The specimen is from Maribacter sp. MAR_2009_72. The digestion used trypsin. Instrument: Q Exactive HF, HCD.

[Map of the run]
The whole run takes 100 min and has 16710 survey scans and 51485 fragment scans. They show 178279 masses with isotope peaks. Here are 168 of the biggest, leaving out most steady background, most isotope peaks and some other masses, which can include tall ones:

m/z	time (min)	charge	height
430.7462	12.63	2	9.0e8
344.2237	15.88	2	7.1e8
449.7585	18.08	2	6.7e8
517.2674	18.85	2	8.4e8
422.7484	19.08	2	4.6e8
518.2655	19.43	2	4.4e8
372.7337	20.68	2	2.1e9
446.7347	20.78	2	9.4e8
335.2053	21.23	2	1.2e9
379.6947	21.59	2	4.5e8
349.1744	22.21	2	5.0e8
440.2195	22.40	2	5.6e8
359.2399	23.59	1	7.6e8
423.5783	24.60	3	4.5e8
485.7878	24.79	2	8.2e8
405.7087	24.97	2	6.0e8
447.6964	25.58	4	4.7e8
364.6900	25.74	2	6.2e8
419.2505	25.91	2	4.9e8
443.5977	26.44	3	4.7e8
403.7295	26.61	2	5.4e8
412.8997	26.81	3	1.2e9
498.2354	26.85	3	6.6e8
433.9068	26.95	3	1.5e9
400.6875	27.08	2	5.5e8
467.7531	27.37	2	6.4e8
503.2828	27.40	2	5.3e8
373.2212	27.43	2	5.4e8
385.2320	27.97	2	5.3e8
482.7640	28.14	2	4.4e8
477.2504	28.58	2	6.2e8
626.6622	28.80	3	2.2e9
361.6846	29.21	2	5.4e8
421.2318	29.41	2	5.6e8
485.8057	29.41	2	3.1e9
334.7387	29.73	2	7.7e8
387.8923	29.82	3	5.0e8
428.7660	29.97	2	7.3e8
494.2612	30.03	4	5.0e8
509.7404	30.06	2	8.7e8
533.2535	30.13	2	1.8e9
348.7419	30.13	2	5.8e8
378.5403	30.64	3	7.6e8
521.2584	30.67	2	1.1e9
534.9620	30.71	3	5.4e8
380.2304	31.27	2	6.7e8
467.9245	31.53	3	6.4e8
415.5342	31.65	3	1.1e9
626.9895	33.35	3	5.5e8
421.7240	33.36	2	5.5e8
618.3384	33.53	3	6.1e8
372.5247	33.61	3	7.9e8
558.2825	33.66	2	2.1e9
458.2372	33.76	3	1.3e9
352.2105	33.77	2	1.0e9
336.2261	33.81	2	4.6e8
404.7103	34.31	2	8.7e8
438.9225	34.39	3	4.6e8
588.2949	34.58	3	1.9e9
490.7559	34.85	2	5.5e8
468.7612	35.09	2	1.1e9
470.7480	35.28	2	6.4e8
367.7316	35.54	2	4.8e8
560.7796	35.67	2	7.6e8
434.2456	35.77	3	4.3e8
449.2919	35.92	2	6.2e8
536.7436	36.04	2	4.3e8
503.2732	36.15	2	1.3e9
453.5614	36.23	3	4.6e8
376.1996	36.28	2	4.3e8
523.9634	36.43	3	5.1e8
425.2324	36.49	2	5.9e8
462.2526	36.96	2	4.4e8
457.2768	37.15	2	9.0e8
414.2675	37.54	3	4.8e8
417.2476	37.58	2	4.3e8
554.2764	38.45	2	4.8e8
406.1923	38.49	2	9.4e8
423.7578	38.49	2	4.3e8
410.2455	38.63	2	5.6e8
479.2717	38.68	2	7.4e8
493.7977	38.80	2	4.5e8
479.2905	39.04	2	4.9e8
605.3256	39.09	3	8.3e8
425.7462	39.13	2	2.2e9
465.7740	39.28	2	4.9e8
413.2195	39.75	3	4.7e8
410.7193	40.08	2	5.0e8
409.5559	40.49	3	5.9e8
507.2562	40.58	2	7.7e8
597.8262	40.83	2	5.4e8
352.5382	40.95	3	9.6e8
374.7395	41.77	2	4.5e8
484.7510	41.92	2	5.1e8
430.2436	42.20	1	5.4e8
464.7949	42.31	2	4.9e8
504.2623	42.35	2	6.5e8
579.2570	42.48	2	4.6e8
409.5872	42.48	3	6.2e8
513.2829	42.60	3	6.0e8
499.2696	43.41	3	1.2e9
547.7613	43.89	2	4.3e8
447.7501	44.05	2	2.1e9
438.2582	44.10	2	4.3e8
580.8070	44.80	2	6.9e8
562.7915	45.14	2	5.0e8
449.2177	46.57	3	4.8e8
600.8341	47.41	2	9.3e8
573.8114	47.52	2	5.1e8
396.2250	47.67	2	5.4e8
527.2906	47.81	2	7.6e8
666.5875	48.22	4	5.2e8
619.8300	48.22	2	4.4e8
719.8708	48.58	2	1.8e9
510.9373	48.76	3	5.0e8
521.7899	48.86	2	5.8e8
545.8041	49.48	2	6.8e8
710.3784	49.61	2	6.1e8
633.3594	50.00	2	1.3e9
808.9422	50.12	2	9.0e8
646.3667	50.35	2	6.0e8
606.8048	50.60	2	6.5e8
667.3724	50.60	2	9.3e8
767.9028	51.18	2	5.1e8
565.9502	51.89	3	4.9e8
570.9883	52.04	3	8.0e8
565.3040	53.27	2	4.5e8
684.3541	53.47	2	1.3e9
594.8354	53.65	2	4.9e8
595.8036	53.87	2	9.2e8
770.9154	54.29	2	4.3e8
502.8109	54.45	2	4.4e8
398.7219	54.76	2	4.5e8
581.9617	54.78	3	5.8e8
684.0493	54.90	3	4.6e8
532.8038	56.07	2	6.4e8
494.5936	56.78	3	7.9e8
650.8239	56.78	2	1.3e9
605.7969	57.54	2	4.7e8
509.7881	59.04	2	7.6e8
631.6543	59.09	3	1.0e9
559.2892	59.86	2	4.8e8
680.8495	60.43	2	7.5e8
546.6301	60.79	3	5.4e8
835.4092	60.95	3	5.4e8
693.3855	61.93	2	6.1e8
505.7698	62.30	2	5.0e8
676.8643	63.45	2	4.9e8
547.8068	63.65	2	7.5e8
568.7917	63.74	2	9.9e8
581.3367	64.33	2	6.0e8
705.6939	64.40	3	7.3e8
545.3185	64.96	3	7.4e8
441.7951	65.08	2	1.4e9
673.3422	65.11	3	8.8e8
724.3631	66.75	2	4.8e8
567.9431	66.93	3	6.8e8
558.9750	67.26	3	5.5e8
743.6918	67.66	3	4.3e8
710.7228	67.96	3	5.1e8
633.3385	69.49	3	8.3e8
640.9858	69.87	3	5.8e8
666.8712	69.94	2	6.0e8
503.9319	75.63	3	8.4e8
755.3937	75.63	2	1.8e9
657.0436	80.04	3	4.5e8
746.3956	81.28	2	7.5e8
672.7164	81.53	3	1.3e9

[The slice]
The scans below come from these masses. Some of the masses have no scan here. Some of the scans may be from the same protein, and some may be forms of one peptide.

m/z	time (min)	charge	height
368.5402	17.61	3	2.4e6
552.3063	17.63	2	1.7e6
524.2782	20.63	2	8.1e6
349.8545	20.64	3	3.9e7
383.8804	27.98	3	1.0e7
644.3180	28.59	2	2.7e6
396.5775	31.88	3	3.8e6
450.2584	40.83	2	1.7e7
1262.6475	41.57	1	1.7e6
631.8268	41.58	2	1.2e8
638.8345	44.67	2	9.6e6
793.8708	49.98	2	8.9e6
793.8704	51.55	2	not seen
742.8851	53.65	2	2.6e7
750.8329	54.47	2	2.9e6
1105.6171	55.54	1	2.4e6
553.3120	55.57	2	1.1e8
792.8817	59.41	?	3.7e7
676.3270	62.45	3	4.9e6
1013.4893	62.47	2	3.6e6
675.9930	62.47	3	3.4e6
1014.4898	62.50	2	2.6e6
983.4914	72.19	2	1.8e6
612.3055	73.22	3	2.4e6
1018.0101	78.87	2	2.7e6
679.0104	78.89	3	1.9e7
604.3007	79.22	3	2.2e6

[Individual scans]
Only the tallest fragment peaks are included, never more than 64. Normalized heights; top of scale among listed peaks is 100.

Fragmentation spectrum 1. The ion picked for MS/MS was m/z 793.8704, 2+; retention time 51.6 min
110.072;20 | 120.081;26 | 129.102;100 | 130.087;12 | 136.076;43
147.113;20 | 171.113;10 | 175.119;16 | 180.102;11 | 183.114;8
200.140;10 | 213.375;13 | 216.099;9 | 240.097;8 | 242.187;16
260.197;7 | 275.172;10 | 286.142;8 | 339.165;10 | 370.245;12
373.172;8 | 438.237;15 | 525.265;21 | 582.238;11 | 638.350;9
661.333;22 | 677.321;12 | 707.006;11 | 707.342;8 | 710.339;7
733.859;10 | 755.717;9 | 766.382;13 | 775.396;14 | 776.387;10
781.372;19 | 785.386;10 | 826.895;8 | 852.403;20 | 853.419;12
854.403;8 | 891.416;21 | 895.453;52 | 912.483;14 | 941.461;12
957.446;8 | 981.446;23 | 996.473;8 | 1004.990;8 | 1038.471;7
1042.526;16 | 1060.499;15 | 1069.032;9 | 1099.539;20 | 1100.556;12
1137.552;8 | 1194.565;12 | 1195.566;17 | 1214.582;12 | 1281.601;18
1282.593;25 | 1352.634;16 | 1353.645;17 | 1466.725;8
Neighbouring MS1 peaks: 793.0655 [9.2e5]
Potential peptides:
#1 LGDSDGFGAEISYQK (confidence 99%)
Ion assignments:
129.102	y1-H2O
895.453	y8
136.076	imm. Y
120.081	imm. F
525.265	y4
147.113	y1
1099.539	y10
1042.526	y9
438.237	y3
1214.582	y11
130.087	y1-NH3
171.113	b2
275.172	y2
638.350	y5
286.142	b3
373.172	b4

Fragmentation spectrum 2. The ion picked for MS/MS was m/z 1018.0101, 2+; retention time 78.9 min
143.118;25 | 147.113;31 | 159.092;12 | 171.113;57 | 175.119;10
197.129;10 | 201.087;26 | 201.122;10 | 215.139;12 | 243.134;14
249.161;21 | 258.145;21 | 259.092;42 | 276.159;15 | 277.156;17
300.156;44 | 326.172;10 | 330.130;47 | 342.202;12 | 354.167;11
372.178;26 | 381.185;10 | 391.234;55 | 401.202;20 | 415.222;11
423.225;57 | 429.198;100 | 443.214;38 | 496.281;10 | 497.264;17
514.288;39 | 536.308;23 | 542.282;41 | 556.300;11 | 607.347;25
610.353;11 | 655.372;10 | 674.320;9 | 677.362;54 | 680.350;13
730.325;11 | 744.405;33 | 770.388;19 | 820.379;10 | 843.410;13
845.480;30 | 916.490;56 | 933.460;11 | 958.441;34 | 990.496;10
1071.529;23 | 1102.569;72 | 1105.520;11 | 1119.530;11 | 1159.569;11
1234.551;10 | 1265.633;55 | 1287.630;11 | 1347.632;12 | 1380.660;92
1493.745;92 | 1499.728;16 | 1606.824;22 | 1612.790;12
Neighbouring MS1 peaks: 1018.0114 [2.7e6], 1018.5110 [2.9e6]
Potential peptides:
#1 VAEEILDYWATHAIFEK (confidence 99%)
Ion assignments:
429.198	b4
1380.660	y11
1493.745	y12
1102.569	y9
423.225	y3
171.113	b2
916.490	y8
1265.633	y10
330.130	AEE internal
300.156	b3
259.092	EE internal
542.282	b5
514.288	a5
443.214	AEEI internal
744.405	y6
147.113	y1
201.087	AE internal
372.178	EEI internal
143.118	a2
607.347	y5
536.308	y4
1606.824	y13
258.145	y2-H2O
401.202	a4
770.388	b7
1499.728	b13
276.159	y2
243.134	EI internal
215.139	EI-CO internal
1612.790	b14
159.092	imm. W
342.202	ILD internal
1119.530	b9
354.167	EEI-H2O internal
933.460	b8
655.372	b6

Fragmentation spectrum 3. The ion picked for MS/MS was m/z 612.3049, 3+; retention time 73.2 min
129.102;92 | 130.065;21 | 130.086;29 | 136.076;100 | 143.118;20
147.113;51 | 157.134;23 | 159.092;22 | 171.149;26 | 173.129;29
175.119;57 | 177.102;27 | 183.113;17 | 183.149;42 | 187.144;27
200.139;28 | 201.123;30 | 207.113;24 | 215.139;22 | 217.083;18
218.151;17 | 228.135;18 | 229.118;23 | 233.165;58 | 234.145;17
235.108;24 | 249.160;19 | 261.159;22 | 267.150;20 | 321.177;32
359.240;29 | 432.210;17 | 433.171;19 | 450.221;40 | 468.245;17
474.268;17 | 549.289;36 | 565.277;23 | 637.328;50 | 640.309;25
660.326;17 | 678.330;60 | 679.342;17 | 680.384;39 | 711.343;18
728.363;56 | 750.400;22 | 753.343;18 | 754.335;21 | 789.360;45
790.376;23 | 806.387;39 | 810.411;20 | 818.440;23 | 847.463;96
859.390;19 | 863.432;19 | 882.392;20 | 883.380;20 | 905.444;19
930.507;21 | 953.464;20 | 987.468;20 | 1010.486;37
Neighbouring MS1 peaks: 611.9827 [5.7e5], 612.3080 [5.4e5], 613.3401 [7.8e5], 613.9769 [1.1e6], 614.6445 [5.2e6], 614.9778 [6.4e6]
Potential peptides:
#1 IFSFSELGFQEVESSK as its M+1 isotope (confidence 99%)
Ion assignments:
129.102	y1-H2O
678.330	y6
233.165	a2
147.113	y1
789.360	y7-NH3
450.221	y4
806.387	y7
1010.486	y9
549.289	y5
321.177	y3
130.086	y1-NH3
261.159	b2
953.464	y8
863.432	b8-H2O
711.343	b6
660.326	y6-H2O
432.210	y4-H2O
234.145	y2

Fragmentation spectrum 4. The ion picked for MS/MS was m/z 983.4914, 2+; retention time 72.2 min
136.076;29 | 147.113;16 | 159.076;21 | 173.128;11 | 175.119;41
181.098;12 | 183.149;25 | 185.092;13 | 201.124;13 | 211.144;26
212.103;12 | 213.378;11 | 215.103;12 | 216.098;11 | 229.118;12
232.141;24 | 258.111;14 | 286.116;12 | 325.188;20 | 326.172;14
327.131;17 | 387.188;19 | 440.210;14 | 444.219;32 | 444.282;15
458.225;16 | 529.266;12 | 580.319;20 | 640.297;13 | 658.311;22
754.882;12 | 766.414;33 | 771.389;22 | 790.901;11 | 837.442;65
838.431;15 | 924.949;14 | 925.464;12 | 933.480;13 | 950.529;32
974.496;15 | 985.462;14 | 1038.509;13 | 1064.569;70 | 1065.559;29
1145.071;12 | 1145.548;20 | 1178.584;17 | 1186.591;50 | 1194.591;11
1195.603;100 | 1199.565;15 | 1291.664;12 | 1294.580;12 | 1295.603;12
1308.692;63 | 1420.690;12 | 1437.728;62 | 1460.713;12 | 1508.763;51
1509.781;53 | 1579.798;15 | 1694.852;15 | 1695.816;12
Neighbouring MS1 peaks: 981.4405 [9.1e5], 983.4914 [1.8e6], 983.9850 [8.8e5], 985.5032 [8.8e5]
Potential peptides:
#1 SALDAAELMNIAWNYKR (confidence 90%)
Ion assignments:
1195.603	y9
1064.569	y8
837.442	y6
1308.692	y10
1437.728	y11
1508.763	y12
175.119	y1
766.414	y5
950.529	y7
136.076	imm. Y
771.389	b8
658.311	b7
159.076	b2
580.319	y4
387.188	b4
1178.584	y9-NH3
458.225	b5
1694.852	y14
1579.798	y13
974.496	precursor-H2O++
258.111	DAA internal
440.210	b5-H2O
640.297	b7-H2O
201.124	LD-CO internal
933.480	y7-NH3
229.118	LD internal
754.882	y12++
529.266	b6
1291.664	y10-NH3
1420.690	y11-NH3

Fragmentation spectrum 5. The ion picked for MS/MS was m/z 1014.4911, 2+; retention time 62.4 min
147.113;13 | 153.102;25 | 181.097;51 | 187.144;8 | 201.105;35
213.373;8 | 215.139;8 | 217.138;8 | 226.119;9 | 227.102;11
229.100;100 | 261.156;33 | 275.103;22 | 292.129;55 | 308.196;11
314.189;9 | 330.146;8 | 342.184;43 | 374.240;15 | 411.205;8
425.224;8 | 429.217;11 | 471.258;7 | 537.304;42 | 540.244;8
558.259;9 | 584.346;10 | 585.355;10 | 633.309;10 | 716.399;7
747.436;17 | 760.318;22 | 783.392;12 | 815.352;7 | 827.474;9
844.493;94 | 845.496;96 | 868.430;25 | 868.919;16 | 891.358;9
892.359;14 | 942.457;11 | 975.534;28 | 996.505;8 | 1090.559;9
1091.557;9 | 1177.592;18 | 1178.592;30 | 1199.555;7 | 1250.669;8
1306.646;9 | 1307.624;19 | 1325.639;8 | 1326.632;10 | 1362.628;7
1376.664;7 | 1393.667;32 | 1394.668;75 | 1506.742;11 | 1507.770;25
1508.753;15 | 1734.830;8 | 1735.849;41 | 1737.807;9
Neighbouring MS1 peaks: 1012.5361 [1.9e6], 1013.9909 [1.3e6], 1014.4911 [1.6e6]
Potential peptides:
#1 YQPMISESDMPPIYLNK as its M+2 isotope (confidence 99%)
Ion assignments:
845.496	y7 iso1
844.493	y7
1394.668	y12 iso1
292.129	b2
342.184	PMI internal
537.304	y4
261.156	y2
1393.667	y12
1178.592	y10 iso1
975.534	y8
275.103	b2-NH3
1177.592	y10
747.436	y6
374.240	y3
147.113	y1
1506.742	y13
308.196	PPI internal
429.217	PMIS internal
633.309	b5
585.355	PPIYL internal iso1
584.346	PPIYL internal
1091.557	y9 iso1
1090.559	y9
558.259	PMISE internal
1306.646	y11
827.474	y7-NH3
1734.830	y15
471.258	PPIY internal

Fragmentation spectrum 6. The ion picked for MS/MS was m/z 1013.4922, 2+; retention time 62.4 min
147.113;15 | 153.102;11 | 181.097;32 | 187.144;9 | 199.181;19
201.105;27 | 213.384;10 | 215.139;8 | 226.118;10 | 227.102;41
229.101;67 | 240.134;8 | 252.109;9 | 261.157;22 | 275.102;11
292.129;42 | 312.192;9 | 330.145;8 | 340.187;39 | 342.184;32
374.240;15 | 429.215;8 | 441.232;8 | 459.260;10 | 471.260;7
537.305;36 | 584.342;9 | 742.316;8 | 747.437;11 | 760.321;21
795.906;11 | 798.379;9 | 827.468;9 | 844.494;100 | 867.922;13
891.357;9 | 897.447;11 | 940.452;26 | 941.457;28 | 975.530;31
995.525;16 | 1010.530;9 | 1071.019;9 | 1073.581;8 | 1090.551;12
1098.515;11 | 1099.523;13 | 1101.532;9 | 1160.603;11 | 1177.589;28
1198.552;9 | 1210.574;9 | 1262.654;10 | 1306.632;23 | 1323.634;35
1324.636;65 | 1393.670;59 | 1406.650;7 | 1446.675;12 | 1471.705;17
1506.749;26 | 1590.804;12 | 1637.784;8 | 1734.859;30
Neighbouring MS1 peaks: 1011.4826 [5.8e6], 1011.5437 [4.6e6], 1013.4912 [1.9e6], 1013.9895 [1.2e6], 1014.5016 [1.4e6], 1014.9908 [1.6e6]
Potential peptides:
#1 YQPMISESDMPPIYLNK (confidence 90%)
Ion assignments:
844.494	y7
1393.670	y12
292.129	b2
537.305	y4
342.184	PMI internal
975.530	y8
1734.859	y15
1177.589	y10
1506.749	y13
1306.632	y11
261.157	y2
374.240	y3
147.113	y1
867.922	y15++
1090.551	y9
747.437	y6
275.102	b2-NH3
827.468	y7-NH3
584.342	PPIYL internal
429.215	PMIS internal
1637.784	y14
471.260	PPIY internal

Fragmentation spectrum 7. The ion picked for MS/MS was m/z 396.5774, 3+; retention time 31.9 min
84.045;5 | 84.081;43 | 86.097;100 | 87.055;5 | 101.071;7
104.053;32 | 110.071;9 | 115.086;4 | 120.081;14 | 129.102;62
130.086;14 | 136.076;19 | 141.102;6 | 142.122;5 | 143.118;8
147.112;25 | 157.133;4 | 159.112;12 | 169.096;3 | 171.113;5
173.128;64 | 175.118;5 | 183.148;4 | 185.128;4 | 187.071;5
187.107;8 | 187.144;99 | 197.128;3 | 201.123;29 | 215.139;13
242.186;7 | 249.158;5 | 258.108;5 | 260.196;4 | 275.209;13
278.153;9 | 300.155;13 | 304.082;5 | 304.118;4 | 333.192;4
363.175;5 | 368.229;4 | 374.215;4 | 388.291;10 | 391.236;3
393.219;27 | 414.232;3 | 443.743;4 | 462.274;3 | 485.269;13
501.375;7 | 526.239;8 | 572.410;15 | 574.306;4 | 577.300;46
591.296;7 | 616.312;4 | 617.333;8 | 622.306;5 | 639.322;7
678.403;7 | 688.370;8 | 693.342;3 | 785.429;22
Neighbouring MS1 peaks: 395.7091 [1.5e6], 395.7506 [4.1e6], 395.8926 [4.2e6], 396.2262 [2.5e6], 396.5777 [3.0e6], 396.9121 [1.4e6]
Potential peptides:
#1 KVADAMALIKK (confidence 99%)
Ion assignments:
86.097	imm. L/I
129.102	y1-H2O
84.081	imm. K-NH3
104.053	imm. M
147.112	y1
572.410	y5
130.086	y1-NH3
485.269	b5
275.209	y2
388.291	y3
501.375	y4
141.102	b3-H2O++
258.108	ADA internal
616.312	b6
414.232	b4

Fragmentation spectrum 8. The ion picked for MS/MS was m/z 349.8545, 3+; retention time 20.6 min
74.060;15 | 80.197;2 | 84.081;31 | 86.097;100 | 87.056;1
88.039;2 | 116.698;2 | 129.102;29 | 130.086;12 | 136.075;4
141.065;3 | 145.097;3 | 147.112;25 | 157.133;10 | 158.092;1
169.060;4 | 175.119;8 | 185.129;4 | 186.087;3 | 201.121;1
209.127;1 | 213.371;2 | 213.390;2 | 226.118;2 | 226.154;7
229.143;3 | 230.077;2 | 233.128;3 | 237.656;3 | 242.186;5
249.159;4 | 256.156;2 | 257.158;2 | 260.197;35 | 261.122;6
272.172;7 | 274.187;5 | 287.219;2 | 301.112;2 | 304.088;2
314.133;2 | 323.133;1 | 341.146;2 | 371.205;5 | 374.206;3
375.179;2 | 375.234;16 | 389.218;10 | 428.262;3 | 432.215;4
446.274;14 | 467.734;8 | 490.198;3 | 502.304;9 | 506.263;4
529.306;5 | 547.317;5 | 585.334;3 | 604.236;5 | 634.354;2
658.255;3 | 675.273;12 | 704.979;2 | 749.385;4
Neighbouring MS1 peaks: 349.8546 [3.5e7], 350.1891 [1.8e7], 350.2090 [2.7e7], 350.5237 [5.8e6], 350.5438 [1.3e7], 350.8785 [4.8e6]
Potential peptides:
#1 LANDKMDIK (confidence 99%)
Ion assignments:
86.097	imm. L/I
260.197	y2
84.081	imm. K-NH3
129.102	y1-H2O
147.112	y1
74.060	y1++
130.086	y1-NH3
157.133	a2
467.734	y8++
242.186	y2-H2O
749.385	y6
185.129	b2
506.263	y4
432.215	y7++
490.198	DKMD internal
186.087	AN internal
301.112	AND internal
88.039	imm. D
230.077	ND internal
634.354	y5
158.092	AN-CO internal
87.056	imm. N

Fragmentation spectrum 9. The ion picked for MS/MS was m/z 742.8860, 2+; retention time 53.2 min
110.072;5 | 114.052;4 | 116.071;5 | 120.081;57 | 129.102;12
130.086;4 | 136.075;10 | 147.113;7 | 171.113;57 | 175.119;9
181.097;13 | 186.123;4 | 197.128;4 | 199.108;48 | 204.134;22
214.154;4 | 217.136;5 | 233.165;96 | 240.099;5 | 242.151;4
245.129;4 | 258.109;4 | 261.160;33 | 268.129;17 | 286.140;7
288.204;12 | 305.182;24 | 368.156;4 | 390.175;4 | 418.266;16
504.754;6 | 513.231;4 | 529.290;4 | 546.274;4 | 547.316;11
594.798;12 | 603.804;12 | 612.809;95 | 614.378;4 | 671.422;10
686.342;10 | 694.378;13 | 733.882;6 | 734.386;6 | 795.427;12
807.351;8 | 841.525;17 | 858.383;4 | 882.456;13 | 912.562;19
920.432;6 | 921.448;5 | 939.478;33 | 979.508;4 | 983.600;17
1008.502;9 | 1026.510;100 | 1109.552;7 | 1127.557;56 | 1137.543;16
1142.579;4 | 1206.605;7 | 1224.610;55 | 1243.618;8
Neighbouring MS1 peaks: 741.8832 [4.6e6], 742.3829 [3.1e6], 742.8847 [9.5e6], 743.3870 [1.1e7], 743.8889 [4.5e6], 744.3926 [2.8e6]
Potential peptides:
#1 IFPTSGSTFELTGK (confidence 99%)
Ion assignments:
1026.510	y10
233.165	a2
612.809	y12++
171.113	PT-CO internal
120.081	imm. F
1127.557	y11
1224.610	y12
199.108	PT internal
261.160	b2
939.478	y9
305.182	y3
204.134	y2
268.129	PTS-H2O internal
418.266	y4
694.378	y6
181.097	PT-H2O internal
882.456	y8
603.804	y12-H2O++
129.102	y1-H2O
795.427	y7
686.342	y13++
1008.502	y10-H2O
286.140	PTS internal
147.113	y1
1206.605	y12-H2O
1109.552	y11-H2O
734.386	precursor-H2O++ iso1
733.882	precursor-H2O++
504.754	y10-H2O++
217.136	FP-CO internal
245.129	FP internal
186.123	y2-H2O
130.086	y1-NH3

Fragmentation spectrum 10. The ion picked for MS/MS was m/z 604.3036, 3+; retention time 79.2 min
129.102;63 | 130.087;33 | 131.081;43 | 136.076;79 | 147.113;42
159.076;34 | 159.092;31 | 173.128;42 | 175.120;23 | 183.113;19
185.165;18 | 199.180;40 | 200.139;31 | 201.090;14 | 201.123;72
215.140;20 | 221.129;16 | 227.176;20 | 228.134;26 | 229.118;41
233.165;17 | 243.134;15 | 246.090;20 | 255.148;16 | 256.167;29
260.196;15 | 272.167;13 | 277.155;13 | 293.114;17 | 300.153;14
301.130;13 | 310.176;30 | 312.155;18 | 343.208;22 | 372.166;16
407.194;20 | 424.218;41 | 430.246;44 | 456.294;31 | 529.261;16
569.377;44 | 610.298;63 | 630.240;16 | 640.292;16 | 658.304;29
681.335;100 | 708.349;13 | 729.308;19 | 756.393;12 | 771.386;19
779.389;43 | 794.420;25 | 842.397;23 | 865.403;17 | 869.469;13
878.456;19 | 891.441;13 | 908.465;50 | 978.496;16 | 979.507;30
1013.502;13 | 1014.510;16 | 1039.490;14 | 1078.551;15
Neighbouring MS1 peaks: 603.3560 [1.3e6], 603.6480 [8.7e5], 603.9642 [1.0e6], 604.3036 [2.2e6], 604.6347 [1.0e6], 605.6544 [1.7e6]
Potential peptides:
#1 SALDAAELMNIAWNYK as its M+1 isotope (confidence 99%)
Ion assignments:
681.335	y5
136.076	imm. Y
129.102	y1-H2O
610.298	y4
908.465	y7
131.081	a2
147.113	y1
424.218	y3
159.076	b2
130.087	y1-NH3
159.092	imm. W
310.176	y2
658.304	b7
794.420	y6
407.194	y3-NH3
771.386	b8
640.292	b7-H2O
372.166	AWN internal
529.261	b6
300.153	ALD internal
891.441	y7-NH3

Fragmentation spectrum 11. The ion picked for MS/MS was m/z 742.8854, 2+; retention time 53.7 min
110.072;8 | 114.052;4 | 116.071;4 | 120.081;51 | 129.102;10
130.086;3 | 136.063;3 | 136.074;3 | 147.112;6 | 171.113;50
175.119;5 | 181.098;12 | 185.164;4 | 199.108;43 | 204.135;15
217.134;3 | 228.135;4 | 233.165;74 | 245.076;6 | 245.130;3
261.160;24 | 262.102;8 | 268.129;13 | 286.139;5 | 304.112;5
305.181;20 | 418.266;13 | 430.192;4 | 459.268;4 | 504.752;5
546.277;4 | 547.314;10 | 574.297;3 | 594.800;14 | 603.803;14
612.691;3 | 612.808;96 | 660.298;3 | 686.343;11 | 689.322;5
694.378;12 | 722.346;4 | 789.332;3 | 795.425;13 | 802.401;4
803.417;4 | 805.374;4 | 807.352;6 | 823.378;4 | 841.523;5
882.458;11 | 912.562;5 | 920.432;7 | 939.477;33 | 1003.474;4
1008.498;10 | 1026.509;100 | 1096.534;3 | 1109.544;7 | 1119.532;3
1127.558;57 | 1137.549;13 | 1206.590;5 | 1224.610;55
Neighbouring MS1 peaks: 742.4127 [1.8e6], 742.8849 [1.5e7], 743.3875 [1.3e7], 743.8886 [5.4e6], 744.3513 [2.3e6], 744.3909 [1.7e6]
Same precursor as scan 9. Recurring here: scan 9's y7, y8, y9, y10, y11, y12, y12++ and y13++.
Potential peptides:
#1 IFPTSGSTFELTGK (confidence 99%)
Ion assignments:
1026.509	y10
612.808	y12++
233.165	a2
1127.558	y11
1224.610	y12
120.081	imm. F
171.113	PT-CO internal
199.108	PT internal
939.477	y9
261.160	b2
305.181	y3
204.135	y2
603.803	y12-H2O++
268.129	PTS-H2O internal
795.425	y7
418.266	y4
181.098	PT-H2O internal
694.378	y6
882.458	y8
686.343	y13++
129.102	y1-H2O
1008.498	y10-H2O
547.314	y5
1109.544	y11-H2O
147.112	y1
504.752	y10-H2O++
1206.590	y12-H2O
286.139	PTS internal
430.192	PTSGS internal
245.130	FP internal
217.134	FP-CO internal
130.086	y1-NH3

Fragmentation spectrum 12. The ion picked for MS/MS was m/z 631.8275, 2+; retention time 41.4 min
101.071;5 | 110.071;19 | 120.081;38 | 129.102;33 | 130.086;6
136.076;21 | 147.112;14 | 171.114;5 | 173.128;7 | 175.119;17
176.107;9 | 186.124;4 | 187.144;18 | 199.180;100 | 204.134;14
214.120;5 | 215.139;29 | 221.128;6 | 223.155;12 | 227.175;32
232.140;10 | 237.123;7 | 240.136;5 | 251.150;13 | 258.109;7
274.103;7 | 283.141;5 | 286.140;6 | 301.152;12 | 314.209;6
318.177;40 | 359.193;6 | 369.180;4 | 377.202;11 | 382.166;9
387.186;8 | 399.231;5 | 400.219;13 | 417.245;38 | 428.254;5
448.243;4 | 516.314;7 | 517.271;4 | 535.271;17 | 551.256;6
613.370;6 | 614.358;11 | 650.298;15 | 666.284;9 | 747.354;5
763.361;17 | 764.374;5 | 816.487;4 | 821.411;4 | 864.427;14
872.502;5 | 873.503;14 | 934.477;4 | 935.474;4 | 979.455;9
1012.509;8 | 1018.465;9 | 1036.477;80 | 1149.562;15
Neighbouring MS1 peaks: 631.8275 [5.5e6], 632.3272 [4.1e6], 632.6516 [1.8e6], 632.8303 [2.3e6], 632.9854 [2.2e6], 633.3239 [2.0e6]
Potential peptides:
#1 ILGDTLDSATEK (confidence 99%)
Ion assignments:
199.180	a2
1036.477	y10
129.102	y1-H2O
227.175	b2
535.271	y5
650.298	y6
1149.562	y11
864.427	y8
147.112	y1
377.202	y3
1018.465	y10-H2O
979.455	y9
387.186	LGDT internal
274.103	GDT internal
130.086	y1-NH3
359.193	y3-H2O
286.140	LGD internal
448.243	y4

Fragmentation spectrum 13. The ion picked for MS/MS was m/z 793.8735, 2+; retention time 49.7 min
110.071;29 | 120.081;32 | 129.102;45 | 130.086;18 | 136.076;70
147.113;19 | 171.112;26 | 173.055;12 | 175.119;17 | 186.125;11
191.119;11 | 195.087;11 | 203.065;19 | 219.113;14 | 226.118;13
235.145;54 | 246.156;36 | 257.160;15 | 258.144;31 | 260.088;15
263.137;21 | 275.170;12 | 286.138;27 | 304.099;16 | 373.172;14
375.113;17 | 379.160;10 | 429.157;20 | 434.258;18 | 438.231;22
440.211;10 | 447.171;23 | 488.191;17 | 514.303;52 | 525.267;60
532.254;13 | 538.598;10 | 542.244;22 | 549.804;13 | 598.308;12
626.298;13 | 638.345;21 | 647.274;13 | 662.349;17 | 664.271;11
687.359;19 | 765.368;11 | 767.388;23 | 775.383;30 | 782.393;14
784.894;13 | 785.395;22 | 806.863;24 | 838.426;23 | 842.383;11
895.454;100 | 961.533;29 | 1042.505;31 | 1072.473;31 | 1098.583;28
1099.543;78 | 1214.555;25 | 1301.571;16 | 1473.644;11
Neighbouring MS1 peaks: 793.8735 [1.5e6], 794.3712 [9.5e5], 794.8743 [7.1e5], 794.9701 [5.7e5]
Same precursor as scan 1, but 2 min earlier. The peaks in common include that scan's y2, y3, y4, y5, y8, y9, y10 and y11.
Potential peptides:
#1 LGDSDGFGAEISYQK (confidence 99%)
Ion assignments:
895.454	y8
1099.543	y10
136.076	imm. Y
525.267	y4
129.102	y1-H2O
120.081	imm. F
1042.505	y9
258.144	a3
286.138	b3
171.112	b2
1214.555	y11
767.388	y6
838.426	y7
438.231	y3
638.345	y5
147.113	y1
203.065	DS internal
130.086	y1-NH3
375.113	GDSD internal
488.191	b5
1301.571	y12
257.160	y2-H2O
260.088	GDS internal
373.172	b4
173.055	GD internal
275.170	y2
1473.644	y14
379.160	SYQ internal

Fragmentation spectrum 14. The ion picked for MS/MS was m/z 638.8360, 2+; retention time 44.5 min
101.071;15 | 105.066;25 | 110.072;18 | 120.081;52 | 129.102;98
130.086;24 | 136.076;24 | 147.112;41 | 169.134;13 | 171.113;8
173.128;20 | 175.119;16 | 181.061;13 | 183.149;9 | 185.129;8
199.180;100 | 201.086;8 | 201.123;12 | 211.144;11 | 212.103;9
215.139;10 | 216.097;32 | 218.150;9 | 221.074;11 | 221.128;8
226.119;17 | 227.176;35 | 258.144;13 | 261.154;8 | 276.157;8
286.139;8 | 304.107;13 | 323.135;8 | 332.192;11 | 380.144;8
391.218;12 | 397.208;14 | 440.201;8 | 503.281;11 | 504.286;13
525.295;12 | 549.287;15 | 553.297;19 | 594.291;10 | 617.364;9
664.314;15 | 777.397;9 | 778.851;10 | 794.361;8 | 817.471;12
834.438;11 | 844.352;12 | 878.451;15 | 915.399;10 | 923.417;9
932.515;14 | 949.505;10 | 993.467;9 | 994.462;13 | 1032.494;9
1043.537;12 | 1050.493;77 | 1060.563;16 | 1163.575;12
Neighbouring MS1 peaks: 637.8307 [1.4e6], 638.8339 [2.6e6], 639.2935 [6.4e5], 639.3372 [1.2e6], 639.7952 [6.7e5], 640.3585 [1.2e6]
Potential peptides: unassigned

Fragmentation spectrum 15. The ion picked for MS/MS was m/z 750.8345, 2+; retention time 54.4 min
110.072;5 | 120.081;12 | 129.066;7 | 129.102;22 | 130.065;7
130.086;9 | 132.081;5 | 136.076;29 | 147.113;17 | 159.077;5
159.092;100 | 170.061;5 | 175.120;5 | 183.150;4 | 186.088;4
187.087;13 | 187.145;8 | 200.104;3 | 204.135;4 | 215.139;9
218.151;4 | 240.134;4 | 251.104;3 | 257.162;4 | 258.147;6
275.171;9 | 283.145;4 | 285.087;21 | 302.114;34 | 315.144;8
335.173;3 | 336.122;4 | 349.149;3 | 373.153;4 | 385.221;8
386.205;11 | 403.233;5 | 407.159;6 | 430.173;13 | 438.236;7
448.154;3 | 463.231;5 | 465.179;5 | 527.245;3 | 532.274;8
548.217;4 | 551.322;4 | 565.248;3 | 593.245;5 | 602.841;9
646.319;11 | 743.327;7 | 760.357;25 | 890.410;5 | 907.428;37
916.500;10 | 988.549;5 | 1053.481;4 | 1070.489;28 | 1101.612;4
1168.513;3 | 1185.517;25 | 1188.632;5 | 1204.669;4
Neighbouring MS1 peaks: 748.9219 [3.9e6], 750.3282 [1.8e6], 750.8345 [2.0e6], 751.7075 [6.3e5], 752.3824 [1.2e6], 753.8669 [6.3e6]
Potential peptides:
#1 GAWDYFNNEQQK as its M+1 isotope (confidence 99%)
Ion assignments:
159.092	imm. W
907.428	y7
302.114	WD internal
136.076	imm. Y
1070.489	y8
760.357	y6
1185.517	y9
129.102	y1-H2O
147.113	y1
430.173	b4
120.081	imm. F
646.319	y5
386.205	y3-NH3
130.086	y1-NH3
275.171	y2
385.221	y3-H2O
532.274	y4
315.144	b3
129.066	b2
743.327	y6-NH3
258.147	y2-NH3
403.233	y3
593.245	b5
890.410	y7-NH3
465.179	WDY internal
373.153	AWD internal
257.162	y2-H2O
527.245	y8-NH3++

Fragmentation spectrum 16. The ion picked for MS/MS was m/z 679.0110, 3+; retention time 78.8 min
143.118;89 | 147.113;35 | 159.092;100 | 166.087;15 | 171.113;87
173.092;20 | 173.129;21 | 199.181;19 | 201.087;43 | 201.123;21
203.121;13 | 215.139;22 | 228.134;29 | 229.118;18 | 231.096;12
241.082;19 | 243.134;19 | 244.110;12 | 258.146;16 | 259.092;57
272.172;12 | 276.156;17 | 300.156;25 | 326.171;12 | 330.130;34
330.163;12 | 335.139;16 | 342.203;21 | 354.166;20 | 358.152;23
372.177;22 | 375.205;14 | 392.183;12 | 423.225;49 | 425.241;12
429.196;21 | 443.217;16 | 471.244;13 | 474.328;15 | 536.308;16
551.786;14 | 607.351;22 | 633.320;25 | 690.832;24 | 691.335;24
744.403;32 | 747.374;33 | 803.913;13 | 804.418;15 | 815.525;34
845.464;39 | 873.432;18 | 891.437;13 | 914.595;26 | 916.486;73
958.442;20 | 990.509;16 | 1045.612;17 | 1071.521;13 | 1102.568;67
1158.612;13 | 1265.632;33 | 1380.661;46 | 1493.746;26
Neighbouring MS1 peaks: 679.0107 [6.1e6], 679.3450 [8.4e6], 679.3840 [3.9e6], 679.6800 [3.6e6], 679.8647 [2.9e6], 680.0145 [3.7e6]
Same neutral mass as scan 2, in a different charge state and at about the same time. Recurring here: that scan's y4, y5, y6, y8, y9, y10, y11 and y12.
Potential peptides:
#1 VAEEILDYWATHAIFEK (confidence 99%)
Ion assignments:
159.092	imm. W
143.118	a2
171.113	b2
916.486	y8
1102.568	y9
259.092	EE internal
423.225	y3
1380.661	y11
201.087	AE internal
147.113	y1
330.130	AEE internal
747.374	y12++
1265.632	y10
744.403	y6
1493.746	y12
633.320	y10++
300.156	b3
691.335	y11++ iso1
690.832	y11++
215.139	EI-CO internal
372.177	EEI internal
607.351	y5
429.196	b4
342.203	ILD internal
201.123	LD-CO internal
354.166	EEI-H2O internal
173.092	AT internal
241.082	EE-H2O internal
243.134	EI internal
229.118	LD internal
276.156	y2
443.217	AEEI internal
536.308	y4
258.146	y2-H2O
804.418	y13++ iso1
551.786	y9++
471.244	EILD internal
803.913	y13++
231.096	EE-CO internal
392.183	LDY internal

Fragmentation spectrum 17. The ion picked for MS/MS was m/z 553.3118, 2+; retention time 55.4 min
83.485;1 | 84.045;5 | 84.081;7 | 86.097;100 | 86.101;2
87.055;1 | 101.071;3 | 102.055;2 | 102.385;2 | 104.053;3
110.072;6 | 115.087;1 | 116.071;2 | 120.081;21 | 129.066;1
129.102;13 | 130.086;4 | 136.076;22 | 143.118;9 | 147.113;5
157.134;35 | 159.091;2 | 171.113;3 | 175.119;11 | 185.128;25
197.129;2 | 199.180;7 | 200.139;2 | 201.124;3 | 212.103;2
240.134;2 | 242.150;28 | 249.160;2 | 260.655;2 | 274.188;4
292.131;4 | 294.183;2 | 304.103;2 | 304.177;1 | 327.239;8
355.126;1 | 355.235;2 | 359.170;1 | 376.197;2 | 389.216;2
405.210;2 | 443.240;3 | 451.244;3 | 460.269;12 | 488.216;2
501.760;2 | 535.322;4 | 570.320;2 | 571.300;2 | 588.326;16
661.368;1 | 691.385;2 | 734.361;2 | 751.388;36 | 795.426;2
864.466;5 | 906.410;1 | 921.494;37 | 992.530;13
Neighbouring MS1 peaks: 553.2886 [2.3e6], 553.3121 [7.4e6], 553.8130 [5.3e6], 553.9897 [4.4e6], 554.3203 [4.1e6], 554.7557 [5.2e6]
Potential peptides:
#1 LAGLYQWVR (confidence 99%)
Ion assignments:
86.097	imm. L/I
921.494	y7
751.388	y5
157.134	a2
242.150	b3
185.128	b2
136.076	imm. Y
588.326	y4
992.530	y8
460.269	y3
175.119	y1
143.118	GL-CO internal
327.239	a4
864.466	y6
84.045	imm. Q-NH3
292.131	YQ internal
274.188	y2
101.071	imm. Q
171.113	GL internal
443.240	y3-NH3
159.091	imm. W
571.300	y4-NH3
355.235	b4
734.361	y5-NH3
376.197	y5++
129.066	AG internal

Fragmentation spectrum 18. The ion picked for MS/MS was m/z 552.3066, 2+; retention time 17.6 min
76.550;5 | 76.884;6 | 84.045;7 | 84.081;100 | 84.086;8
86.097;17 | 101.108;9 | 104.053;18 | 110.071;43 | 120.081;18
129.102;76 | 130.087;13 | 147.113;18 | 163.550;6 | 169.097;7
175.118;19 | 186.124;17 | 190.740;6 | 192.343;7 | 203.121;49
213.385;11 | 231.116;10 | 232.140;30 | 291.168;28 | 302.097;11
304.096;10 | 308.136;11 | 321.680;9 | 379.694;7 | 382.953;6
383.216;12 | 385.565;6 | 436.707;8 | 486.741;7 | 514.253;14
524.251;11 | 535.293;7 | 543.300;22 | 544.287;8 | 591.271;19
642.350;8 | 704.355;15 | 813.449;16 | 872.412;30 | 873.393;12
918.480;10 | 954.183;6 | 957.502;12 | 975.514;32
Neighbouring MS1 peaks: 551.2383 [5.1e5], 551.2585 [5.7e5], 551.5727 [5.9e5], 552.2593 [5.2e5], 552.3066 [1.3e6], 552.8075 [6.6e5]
Potential peptides:
#1 KGTLLNADGSK (confidence 99%)
Ion assignments:
84.081	imm. K-NH3
129.102	y1-H2O
975.514	y10
291.168	y3
543.300	precursor-H2O++
591.271	y6
147.113	y1
86.097	imm. L/I
186.124	b2
813.449	b8
704.355	y7
130.087	y1-NH3
957.502	b10
918.480	y9
101.108	a1
169.097	b2-NH3

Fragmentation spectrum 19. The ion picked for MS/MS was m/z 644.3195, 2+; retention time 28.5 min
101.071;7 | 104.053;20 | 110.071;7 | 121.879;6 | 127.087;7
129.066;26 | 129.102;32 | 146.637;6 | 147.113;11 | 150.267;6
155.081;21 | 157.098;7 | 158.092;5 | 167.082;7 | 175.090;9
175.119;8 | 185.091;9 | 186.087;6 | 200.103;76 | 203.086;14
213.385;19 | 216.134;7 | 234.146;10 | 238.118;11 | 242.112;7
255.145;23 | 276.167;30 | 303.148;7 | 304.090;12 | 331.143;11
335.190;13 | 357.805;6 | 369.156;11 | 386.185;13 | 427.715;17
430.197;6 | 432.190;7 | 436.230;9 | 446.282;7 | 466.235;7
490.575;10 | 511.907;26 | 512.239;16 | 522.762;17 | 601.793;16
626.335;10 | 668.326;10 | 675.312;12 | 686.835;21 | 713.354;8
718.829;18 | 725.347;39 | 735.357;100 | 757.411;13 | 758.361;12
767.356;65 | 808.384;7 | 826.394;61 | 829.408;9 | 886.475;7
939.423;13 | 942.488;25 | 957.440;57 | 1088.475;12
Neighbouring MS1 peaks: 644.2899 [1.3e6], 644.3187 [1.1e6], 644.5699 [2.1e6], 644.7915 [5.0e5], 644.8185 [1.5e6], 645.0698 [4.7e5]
Potential peptides:
#1 GAALM(+15.99)TGTTMTSK as its M+2 isotope (confidence 90%)
Ion assignments:
200.103	b3
826.394	y8
725.347	y7
129.102	y1-H2O
129.066	b2
104.053	imm. M
335.190	y3
147.113	y1
234.146	y2
668.326	y6
466.235	y4
101.071	a2
216.134	y2-H2O
808.384	y8-H2O

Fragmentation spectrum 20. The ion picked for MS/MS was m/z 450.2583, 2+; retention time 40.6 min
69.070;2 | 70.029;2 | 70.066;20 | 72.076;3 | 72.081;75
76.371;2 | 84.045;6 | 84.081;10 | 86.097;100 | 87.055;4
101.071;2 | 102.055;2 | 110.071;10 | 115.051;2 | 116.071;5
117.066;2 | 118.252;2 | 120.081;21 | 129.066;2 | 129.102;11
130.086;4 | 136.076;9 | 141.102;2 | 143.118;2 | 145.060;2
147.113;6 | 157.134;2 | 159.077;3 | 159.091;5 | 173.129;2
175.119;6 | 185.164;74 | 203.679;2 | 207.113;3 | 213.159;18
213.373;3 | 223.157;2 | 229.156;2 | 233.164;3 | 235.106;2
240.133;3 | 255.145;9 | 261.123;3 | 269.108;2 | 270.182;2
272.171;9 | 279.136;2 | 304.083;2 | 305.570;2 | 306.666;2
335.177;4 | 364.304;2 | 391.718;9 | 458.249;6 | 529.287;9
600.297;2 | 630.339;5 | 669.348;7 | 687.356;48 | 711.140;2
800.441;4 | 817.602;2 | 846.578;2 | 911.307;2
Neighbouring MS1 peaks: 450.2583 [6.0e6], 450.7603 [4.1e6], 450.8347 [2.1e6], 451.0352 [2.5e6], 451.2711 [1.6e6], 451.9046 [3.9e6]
Potential peptides:
#1 VLGTAWPR (confidence 99%)
Ion assignments:
86.097	imm. L/I
72.081	imm. V
185.164	a2
687.356	y6
70.066	imm. P
213.159	b2
391.718	y7-H2O++
272.171	y2
255.145	y2-NH3
529.287	y4
669.348	y6-H2O
175.119	y1
458.249	y3
630.339	y5
159.091	imm. W
335.177	y6-H2O++
800.441	y7
159.077	GT internal
270.182	b3
306.666	y5-H2O++

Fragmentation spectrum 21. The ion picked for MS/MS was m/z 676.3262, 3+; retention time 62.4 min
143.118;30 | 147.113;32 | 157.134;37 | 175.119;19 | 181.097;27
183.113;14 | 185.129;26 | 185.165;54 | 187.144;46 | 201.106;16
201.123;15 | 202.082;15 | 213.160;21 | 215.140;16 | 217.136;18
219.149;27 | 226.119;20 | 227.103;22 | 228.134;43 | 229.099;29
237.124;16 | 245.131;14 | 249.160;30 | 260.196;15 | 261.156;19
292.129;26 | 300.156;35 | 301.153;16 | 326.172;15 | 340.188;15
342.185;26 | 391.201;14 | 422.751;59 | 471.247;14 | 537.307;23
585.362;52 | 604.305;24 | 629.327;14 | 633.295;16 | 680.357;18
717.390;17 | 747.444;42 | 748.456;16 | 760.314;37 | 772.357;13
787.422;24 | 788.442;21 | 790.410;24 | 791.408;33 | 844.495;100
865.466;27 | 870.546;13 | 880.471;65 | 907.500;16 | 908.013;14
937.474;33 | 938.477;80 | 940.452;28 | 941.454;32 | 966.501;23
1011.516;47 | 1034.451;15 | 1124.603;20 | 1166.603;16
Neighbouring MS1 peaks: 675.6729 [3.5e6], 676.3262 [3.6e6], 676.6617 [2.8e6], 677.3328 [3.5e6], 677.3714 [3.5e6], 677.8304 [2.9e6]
Potential peptides:
#1 YQPMISESDMPPIYLNK as its M+1 isotope (confidence 90%)
Ion assignments:
844.495	y7
422.751	y7++
747.444	y6
147.113	y1
292.129	b2
537.307	y4
261.156	y2

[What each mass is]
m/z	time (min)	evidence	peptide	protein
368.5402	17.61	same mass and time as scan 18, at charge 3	KGTLLNADGSK	-
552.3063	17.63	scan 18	KGTLLNADGSK	-
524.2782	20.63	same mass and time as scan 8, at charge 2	LANDKMDIK	-
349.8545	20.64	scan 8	LANDKMDIK	-
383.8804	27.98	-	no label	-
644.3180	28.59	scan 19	GAALM(+15.99)TGTTMTSK as its M+2 isotope	Aminobenzoyl-glutamate utilization protein B (A0ABY0U9H8)
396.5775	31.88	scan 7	KVADAMALIKK	-
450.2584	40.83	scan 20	VLGTAWPR	Aminobenzoyl-glutamate utilization protein B (A0ABY0U9H8)
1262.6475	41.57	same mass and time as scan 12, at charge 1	ILGDTLDSATEK	-
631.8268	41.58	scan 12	ILGDTLDSATEK	-
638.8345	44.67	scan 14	no label	-
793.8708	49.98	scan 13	LGDSDGFGAEISYQK	Outer membrane insertion C-terminal signal (A0A1H4SU43)
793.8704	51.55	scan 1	LGDSDGFGAEISYQK	Outer membrane insertion C-terminal signal (A0A1H4SU43)
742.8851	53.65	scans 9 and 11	IFPTSGSTFELTGK	-
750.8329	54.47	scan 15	GAWDYFNNEQQK as its M+1 isotope	Aminobenzoyl-glutamate utilization protein B (A0ABY0U9H8)
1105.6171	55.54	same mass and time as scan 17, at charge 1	LAGLYQWVR	Outer membrane insertion C-terminal signal (A0A1H4SU43)
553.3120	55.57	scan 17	LAGLYQWVR	Outer membrane insertion C-terminal signal (A0A1H4SU43)
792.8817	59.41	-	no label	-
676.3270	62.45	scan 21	YQPMISESDMPPIYLNK as its M+1 isotope	Aminobenzoyl-glutamate utilization protein B (A0ABY0U9H8)
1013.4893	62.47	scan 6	YQPMISESDMPPIYLNK	Aminobenzoyl-glutamate utilization protein B (A0ABY0U9H8)
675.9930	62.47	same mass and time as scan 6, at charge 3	YQPMISESDMPPIYLNK	Aminobenzoyl-glutamate utilization protein B (A0ABY0U9H8)
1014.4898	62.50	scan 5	YQPMISESDMPPIYLNK as its M+2 isotope	Aminobenzoyl-glutamate utilization protein B (A0ABY0U9H8)
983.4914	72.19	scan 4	SALDAAELMNIAWNYKR	Aminobenzoyl-glutamate utilization protein B (A0ABY0U9H8)
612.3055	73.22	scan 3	IFSFSELGFQEVESSK as its M+1 isotope	Aminobenzoyl-glutamate utilization protein B (A0ABY0U9H8)
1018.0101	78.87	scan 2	VAEEILDYWATHAIFEK	-
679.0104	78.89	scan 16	VAEEILDYWATHAIFEK	-
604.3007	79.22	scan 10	SALDAAELMNIAWNYK as its M+1 isotope	Aminobenzoyl-glutamate utilization protein B (A0ABY0U9H8)

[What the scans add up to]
- Scans 1, 13 and 17: 2 peptides of Outer membrane insertion C-terminal signal (SAMN05192540_3271, A0A1H4SU43, Maribacter dokdonensis). These scans cover residues 32-46 and 71-79 of its 164 residues.
- Scans 3, 4, 5, 6, 10, 15, 19, 20 and 21: 7 peptides of Aminobenzoyl-glutamate utilization protein B (SAMN05192545_1038, A0ABY0U9H8, Maribacter dokdonensis). These scans cover residues 56-71, 242-258, 312-332, 463-474 and 478-494 of its 530 residues.